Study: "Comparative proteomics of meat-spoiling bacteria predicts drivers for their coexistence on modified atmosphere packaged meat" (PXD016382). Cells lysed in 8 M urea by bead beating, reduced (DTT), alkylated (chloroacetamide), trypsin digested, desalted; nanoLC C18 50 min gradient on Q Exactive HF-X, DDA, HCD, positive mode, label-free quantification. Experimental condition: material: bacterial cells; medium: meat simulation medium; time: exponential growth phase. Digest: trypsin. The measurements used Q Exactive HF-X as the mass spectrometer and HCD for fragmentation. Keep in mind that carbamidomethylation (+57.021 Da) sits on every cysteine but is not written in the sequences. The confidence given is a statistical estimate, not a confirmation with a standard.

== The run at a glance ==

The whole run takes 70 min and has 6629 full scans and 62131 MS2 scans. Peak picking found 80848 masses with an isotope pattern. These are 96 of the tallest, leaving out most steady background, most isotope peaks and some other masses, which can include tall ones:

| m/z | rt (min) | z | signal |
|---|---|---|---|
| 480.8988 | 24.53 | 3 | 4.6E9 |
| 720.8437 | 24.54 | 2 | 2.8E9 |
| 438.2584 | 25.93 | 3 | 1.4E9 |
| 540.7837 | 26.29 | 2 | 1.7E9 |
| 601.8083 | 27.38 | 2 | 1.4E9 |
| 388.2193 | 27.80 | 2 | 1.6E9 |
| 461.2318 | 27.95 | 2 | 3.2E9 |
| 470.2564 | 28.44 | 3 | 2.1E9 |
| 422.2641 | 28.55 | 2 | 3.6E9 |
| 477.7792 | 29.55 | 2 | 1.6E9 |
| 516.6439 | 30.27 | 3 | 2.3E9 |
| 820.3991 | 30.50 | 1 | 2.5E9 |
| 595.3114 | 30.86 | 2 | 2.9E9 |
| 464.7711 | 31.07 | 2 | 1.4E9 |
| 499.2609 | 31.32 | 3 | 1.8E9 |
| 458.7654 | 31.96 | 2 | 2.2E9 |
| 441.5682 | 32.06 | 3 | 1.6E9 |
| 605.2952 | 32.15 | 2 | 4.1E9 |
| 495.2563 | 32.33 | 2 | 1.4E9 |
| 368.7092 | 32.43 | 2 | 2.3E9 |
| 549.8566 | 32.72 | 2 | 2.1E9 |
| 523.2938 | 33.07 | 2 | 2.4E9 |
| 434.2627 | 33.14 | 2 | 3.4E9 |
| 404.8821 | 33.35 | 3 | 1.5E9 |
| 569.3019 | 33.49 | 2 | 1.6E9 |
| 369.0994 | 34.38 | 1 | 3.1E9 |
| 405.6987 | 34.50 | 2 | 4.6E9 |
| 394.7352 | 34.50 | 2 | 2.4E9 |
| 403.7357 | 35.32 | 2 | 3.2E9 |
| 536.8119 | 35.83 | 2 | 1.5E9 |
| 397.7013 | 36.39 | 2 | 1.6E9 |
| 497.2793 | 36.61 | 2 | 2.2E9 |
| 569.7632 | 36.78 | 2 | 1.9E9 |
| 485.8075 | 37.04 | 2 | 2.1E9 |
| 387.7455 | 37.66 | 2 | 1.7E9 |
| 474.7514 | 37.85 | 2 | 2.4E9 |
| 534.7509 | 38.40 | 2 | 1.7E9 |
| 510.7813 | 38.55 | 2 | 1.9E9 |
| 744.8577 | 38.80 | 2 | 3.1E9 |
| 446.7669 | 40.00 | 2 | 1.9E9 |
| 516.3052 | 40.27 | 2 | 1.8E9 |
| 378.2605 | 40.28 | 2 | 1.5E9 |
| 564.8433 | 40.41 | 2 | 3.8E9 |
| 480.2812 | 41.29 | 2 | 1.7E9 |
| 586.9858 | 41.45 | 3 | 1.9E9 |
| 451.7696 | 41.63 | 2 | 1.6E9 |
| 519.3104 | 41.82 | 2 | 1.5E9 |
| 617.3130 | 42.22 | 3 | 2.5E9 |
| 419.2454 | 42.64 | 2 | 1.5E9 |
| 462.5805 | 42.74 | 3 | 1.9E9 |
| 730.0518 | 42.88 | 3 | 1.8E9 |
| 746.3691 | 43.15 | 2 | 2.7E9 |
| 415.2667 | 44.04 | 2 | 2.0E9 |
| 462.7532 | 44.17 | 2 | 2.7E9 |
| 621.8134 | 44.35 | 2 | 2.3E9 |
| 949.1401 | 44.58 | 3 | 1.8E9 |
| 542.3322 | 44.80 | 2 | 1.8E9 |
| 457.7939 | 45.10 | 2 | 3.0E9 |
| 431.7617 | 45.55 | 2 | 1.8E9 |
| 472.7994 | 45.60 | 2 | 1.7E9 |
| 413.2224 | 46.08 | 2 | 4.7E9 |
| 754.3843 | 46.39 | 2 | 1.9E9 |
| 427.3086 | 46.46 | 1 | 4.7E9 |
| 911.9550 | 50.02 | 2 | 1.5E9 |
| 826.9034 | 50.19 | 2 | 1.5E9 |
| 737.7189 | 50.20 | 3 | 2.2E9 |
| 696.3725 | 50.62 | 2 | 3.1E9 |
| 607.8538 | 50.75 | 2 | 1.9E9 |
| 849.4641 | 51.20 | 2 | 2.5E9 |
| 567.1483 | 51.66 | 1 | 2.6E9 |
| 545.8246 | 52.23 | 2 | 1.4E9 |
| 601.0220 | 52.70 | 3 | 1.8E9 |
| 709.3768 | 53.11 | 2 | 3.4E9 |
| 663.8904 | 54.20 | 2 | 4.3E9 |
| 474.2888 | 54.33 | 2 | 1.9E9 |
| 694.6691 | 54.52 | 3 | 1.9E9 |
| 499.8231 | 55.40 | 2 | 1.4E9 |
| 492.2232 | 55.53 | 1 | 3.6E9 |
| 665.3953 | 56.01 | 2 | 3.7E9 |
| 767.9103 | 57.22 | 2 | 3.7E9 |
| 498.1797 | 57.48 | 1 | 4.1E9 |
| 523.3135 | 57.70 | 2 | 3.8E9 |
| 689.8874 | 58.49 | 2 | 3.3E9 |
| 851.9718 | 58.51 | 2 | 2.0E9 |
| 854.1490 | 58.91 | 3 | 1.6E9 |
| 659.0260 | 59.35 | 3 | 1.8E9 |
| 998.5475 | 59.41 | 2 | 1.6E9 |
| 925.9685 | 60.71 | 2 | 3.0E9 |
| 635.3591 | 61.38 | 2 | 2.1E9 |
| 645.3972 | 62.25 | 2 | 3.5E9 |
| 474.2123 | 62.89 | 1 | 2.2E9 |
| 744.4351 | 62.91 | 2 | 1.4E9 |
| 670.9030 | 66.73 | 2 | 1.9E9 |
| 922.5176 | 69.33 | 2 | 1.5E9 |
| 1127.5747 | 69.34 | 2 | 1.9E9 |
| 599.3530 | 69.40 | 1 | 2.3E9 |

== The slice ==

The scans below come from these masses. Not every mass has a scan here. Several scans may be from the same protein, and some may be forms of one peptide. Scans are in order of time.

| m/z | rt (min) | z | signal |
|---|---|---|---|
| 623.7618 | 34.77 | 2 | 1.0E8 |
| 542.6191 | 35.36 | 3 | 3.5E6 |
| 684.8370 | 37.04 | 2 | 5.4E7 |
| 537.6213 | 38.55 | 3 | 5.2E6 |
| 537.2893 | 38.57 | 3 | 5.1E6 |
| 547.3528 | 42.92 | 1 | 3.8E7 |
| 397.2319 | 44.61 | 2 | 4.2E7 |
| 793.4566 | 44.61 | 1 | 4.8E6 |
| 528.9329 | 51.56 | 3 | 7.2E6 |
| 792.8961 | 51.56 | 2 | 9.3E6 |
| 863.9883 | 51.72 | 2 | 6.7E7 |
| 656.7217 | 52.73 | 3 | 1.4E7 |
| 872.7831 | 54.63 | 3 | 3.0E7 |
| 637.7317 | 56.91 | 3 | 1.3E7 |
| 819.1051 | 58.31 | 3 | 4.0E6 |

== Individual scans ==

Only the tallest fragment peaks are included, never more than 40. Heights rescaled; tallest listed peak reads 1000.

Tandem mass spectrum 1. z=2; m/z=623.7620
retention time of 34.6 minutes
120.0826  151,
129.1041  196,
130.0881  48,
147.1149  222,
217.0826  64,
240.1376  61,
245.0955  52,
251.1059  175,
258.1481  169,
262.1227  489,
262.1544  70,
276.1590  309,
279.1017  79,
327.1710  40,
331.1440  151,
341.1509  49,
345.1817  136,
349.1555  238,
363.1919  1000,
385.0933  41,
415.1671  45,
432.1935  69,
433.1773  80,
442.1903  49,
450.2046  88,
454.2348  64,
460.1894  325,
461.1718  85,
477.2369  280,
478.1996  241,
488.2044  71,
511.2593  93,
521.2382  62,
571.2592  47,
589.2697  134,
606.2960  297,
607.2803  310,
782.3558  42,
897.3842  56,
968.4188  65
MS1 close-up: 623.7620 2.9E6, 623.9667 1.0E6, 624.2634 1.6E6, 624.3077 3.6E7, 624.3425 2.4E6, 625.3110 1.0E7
Peak assignments: 262.1544 y2 +SR; 521.2382 y5 +SGD; 782.3558 y7 +NF; 897.3842 y8 +D; 968.4188 y9 +A; 279.1017 b2 +DY; 251.1059 a2; 120.0826 Imm-F
Shortlist:
  DYADNFSGDSR (90%)

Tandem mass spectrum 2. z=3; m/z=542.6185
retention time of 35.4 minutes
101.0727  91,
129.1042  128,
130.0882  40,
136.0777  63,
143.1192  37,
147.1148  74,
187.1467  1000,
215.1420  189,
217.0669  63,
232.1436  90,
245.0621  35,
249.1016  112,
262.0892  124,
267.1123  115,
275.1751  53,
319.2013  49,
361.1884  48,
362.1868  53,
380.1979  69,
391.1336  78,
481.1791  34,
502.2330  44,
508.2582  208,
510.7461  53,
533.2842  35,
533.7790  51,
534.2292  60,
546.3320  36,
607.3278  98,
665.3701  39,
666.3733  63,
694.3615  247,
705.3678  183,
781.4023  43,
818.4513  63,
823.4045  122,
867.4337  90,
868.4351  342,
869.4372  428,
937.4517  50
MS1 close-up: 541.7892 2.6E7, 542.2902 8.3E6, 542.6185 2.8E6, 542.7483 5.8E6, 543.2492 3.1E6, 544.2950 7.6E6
Peak assignments: 147.1148 y1 +K; 319.2013 y3 +TA; 546.3320 y5 +QV; 665.3701 b5; 130.0882 y1-NH3; 136.0777 Imm-Y
Shortlist:
  LKYM[+15.9949]IDDGQQVTAK (90%)

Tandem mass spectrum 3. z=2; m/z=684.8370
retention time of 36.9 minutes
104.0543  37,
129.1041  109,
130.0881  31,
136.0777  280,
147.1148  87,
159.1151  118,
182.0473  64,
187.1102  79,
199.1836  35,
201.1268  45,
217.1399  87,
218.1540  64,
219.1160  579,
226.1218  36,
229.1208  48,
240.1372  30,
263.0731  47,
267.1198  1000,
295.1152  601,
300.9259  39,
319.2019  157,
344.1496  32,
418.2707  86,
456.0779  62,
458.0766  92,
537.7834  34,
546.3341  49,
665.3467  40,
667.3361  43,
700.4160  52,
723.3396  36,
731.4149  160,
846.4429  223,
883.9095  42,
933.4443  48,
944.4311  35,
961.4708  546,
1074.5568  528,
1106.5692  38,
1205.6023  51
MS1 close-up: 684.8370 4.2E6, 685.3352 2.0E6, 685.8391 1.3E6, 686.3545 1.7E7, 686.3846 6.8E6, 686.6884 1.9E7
Against scan 2, the neutral mass is about 257.17 Da lighter. Shared peaks include that scan's y1, y3 and y5.
Peak assignments: 147.1148 y1 +K; 218.1540 y2 +A; 319.2019 y3 +T; 418.2707 y4 +V; 546.3341 y5 +Q; 731.4149 y7 +GQ; 846.4429 y8 +D; 961.4708 y9 +D; 1074.5568 y10 +I; 537.7834 y10 2+; 1205.6023 y11 +M; 295.1152 b2 +YM; 129.1041 y1-H2O; 130.0881 y1-NH3; 201.1268 y2-NH3; 267.1198 a2; 229.1208 int. ID; 344.1496 int. IDD; 104.0543 Imm-M; 136.0777 Imm-Y
Shortlist:
  YMIDDGQQVTAK (99%)

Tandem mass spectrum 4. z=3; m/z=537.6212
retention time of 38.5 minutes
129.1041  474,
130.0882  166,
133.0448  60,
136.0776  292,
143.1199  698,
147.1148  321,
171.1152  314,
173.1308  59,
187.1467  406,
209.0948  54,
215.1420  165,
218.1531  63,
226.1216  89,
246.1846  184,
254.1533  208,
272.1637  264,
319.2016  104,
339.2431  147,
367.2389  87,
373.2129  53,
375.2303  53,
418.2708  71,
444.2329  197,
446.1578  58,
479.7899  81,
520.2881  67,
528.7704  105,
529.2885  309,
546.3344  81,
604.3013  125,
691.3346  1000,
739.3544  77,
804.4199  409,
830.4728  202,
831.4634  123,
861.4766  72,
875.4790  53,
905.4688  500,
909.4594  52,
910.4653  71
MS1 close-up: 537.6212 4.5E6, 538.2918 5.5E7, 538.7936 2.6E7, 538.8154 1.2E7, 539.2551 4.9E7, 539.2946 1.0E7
Peak assignments: 147.1148 y1 +K; 218.1531 y2 +A; 319.2016 y3 +T; 418.2708 y4 +V; 546.3344 y5 +Q; 129.1041 y1-H2O; 130.0882 y1-NH3; 136.0776 Imm-Y
Shortlist:
  LKYMIDDGQQVTAK via the M+1 peak (90%)

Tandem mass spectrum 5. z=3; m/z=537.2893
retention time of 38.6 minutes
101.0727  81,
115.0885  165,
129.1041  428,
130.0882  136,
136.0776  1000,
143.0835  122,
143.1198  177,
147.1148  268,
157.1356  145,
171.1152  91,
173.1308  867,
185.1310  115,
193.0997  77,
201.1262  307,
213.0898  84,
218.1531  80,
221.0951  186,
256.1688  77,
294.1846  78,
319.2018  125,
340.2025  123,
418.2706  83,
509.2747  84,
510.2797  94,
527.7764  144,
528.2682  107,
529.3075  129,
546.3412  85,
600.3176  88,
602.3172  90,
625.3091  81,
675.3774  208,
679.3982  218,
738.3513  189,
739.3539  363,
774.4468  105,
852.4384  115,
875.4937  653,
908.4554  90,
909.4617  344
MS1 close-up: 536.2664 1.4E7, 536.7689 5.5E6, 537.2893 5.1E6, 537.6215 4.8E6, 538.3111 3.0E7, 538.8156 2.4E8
Compared with scan 3, this peptide measures about 241.19 Da heavier. The peaks in common include scan 3's y1, y2, y3 and y4.
Peak assignments: 147.1148 y1 +K; 218.1531 y2 +A; 319.2018 y3 +T; 418.2706 y4 +V; 130.0882 y1-NH3; 201.1262 y2-NH3; 529.3075 y5-NH3; 136.0776 Imm-Y
Shortlist:
  LKYMIDDGQQVTAK (90%)

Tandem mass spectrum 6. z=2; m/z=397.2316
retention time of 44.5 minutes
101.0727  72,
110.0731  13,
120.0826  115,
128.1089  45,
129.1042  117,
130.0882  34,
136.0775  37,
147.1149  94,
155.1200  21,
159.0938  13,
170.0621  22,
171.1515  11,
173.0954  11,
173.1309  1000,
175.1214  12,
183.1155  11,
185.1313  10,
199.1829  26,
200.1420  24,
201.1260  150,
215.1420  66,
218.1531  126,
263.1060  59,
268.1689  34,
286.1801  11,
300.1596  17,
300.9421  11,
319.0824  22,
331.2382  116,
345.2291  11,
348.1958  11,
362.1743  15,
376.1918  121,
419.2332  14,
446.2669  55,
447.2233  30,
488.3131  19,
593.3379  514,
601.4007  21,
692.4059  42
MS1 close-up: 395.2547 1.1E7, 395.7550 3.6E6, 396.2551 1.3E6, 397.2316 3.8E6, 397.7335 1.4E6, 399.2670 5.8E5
Peak assignments: 147.1149 y1 +K; 218.1531 y2 +A; 331.2382 y3 +L; 446.2669 y4 +D; 593.3379 y5 +F; 692.4059 y6 +V; 201.1260 b2 +TV; 348.1958 b3 +F; 129.1042 y1-H2O; 130.0882 y1-NH3; 200.1420 y2-H2O; 183.1155 b2-H2O; 173.1309 a2; 185.1313 int. LA; 263.1060 int. FD; 300.1596 int. DLA; 362.1743 int. VFD; 376.1918 int. FDL; 120.0826 Imm-F
Shortlist:
  TVFDLAK (99%)

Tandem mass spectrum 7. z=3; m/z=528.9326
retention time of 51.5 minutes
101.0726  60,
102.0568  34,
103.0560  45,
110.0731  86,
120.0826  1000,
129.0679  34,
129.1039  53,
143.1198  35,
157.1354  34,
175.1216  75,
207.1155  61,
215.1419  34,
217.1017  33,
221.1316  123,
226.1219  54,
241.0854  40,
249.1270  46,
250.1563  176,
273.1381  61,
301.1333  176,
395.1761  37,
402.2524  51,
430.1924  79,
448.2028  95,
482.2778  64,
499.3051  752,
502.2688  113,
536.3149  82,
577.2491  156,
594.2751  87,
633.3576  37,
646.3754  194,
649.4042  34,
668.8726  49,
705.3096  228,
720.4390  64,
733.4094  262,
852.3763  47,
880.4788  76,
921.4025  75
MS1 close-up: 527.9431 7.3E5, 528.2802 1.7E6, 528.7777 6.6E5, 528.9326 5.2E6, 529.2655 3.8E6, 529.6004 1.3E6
Peak assignments: 175.1216 y1 +R; 402.2524 y3 +QV; 499.3051 y4 +P; 250.1563 y4 2+; 646.3754 y5 +F; 733.4094 y6 +S; 880.4788 y7 +F; 301.1333 b2 +HY; 448.2028 b3 +F; 577.2491 b4 +E; 705.3096 b5 +Q; 852.3763 b6 +F; 482.2778 y4-NH3; 430.1924 b3-H2O; 921.4025 b7-H2O; 273.1381 a2; 226.1219 int. PQ; 101.0726 Imm-Q; 102.0568 Imm-E; 110.0731 Imm-H; 120.0826 Imm-F
Shortlist:
  HYFEQFSFPQVR (99%)

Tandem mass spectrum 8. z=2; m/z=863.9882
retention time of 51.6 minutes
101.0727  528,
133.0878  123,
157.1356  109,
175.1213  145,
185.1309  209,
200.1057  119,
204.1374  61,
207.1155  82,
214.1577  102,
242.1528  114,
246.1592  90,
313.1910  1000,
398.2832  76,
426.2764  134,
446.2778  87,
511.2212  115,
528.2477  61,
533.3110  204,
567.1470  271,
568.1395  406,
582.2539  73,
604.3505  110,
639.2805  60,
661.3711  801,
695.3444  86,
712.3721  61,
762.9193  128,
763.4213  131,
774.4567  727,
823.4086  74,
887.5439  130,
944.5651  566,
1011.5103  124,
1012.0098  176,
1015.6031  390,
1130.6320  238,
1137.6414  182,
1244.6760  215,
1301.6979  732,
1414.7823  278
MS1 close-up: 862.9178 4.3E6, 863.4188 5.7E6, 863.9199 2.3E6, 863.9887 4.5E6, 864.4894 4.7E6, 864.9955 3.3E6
Peak assignments: 175.1213 y1 +R; 246.1592 y2 +A; 446.2778 y4 +SL; 533.3110 y5 +S; 604.3505 y6 +A; 661.3711 y7 +G; 774.4567 y8 +I; 887.5439 y9 +I; 944.5651 y10 +G; 1015.6031 y11 +A; 1130.6320 y12 +D; 1244.6760 y13 +N; 1301.6979 y14 +G; 1414.7823 y15 +L; 185.1309 b2 +LA; 313.1910 b3 +Q; 426.2764 b4 +L; 712.3721 b7 +GND; 762.9193 y16-H2O 2+; 695.3444 b7-NH3; 823.4086 b9-NH3; 157.1356 a2; 398.2832 a4; 200.1057 int. AQ; 214.1577 int. QL-CO; 242.1528 int. QL; 101.0727 Imm-Q; 763.4213 y16-H2O 2+ isotope
Shortlist:
  LAQLGNDAGIIGASSLAR (99%)

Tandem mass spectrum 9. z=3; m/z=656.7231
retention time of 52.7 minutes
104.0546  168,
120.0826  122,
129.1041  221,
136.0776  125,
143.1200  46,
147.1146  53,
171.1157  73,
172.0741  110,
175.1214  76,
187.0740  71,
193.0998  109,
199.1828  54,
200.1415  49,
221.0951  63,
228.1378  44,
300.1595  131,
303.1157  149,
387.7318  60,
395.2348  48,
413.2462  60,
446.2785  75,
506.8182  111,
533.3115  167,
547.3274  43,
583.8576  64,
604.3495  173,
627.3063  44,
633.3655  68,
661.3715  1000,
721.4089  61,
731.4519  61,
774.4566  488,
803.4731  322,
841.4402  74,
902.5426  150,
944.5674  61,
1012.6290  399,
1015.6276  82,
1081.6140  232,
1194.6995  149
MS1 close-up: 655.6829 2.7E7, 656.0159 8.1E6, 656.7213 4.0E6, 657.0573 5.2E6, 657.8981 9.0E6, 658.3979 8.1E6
Against scan 8, this peptide measures about 241.19 Da heavier. The peaks in common include that scan's y1, y4, y5, y6, y7, y8 and y10.
Peak assignments: 175.1214 y1 +R; 446.2785 y4 +SLA; 533.3115 y5 +S; 604.3495 y6 +A; 661.3715 y7 +G; 774.4566 y8 +I; 387.7318 y8 2+; 944.5674 y10 +GI; 1081.6140 b11; 1194.6995 b12 +I; 143.1200 int. LG-CO; 171.1157 int. LG; 172.0741 int. GN; 187.0740 int. DA
Shortlist:
  IKLAQLGNDAGIIGASSLAR (90%)

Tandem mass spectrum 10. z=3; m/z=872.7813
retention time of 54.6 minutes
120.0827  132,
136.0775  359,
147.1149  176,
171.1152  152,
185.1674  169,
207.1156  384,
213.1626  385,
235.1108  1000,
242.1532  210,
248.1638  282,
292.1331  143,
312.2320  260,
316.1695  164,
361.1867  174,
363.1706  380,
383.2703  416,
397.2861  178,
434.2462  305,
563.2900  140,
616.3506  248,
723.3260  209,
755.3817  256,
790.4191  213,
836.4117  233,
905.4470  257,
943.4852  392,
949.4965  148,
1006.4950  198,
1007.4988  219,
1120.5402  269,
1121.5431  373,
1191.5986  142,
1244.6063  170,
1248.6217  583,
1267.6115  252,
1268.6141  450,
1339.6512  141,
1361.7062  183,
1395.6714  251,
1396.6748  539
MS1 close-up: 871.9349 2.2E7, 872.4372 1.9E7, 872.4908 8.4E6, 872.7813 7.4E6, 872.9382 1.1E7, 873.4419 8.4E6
Peak assignments: 361.1867 y3 +GER; 616.3506 y6 +AAL; 1244.6063 y12; 943.4852 b9; 1339.6512 y13-H2O; 1121.5431 y22-NH3 2+; 120.0827 Imm-F
Shortlist:
  KDIEEGTGIPFAIDNDANVAALGER via the M+1 peak (35%)

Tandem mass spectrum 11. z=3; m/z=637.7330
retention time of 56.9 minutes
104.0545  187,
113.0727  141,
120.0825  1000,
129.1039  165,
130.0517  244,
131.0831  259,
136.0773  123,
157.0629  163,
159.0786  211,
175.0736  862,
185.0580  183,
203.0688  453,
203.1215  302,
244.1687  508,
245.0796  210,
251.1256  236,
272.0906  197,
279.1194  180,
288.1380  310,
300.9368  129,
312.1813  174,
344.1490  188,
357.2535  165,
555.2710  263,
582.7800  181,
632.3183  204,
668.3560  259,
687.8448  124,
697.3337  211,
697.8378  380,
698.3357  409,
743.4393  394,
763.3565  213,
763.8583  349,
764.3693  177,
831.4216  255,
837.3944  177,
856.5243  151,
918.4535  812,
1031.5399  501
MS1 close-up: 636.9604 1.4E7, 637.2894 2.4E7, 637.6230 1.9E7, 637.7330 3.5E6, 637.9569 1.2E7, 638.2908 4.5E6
Peak assignments: 743.4393 y7; 856.5243 y8 +I; 129.1039 y1-H2O
Shortlist:
  VKIVSSVTQLIGETPIVK (60%)

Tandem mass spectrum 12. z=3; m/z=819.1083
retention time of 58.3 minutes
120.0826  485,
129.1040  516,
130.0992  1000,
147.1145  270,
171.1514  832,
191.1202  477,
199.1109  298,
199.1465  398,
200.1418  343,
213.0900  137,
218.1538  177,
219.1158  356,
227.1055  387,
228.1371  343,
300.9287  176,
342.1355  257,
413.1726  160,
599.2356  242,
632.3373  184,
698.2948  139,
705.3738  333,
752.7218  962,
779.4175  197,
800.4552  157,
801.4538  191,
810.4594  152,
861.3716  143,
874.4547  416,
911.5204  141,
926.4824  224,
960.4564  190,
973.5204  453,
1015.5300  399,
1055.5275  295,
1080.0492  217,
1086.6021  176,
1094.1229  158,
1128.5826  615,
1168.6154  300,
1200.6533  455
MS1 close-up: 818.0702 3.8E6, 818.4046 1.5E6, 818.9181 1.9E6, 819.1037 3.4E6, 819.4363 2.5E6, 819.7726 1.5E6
Peak assignments: 147.1145 y1 +K; 632.3373 y7; 779.4175 y8 +F; 926.4824 y9 +F; 1055.5275 y10 +E; 1168.6154 y11 +L; 1015.5300 y19 2+; 1080.0492 y20 2+ +E; 1128.5826 y21 2+ +P; 752.7218 y21 3+; 199.1465 b2 +VV; 129.1040 y1-H2O; 171.1514 a2; 342.1355 int. PED; 413.1726 int. PEDA; 599.2356 int. PEDAAD; 120.0826 Imm-F
Shortlist:
  VVPEDAADVYVKLEFFNAGGSVK via the M+1 peak (90%)

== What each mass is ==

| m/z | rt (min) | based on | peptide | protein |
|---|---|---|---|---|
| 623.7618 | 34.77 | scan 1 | DYADNFSGDSR | Glucokinase (A0AAW9JSJ6) |
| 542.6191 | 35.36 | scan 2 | LKYM[+15.9949]IDDGQQVTAK | Glucokinase (A0AAW9JSJ6) |
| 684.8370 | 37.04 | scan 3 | YMIDDGQQVTAK | Glucokinase (A0AAW9JSJ6) |
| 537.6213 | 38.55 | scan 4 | LKYMIDDGQQVTAK via the M+1 peak | Glucokinase (A0AAW9JSJ6) |
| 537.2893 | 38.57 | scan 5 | LKYMIDDGQQVTAK | Glucokinase (A0AAW9JSJ6) |
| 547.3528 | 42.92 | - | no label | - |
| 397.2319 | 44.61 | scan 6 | TVFDLAK | Glucokinase (A0AAW9JSJ6) |
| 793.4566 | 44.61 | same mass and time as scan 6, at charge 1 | TVFDLAK | Glucokinase (A0AAW9JSJ6) |
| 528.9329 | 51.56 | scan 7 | HYFEQFSFPQVR | Glucokinase (A0AAW9JSJ6) |
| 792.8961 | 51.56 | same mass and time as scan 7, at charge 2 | HYFEQFSFPQVR | Glucokinase (A0AAW9JSJ6) |
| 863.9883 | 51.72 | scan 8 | LAQLGNDAGIIGASSLAR | Glucokinase (A0AAW9JSJ6) |
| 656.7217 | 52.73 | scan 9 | IKLAQLGNDAGIIGASSLAR | Glucokinase (A0AAW9JSJ6) |
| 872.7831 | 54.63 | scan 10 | KDIEEGTGIPFAIDNDANVAALGER via the M+1 peak (only a guess) | Glucokinase (A0AAW9JSJ6), if the peptide is right |
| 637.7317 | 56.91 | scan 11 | VKIVSSVTQLIGETPIVK (uncertain) | cysK, if the peptide is right |
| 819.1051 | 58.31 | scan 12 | VVPEDAADVYVKLEFFNAGGSVK via the M+1 peak | cysK |

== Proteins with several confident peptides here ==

- Scans 1, 2, 3, 4, 5, 6, 7, 8 and 9: 7 peptides of Glucokinase (RAK27_06255, A0AAW9JSJ6). These scans cover residues 199-230, 282-293 and 298-317 of its 322 residues. Scan 10 may belong here too.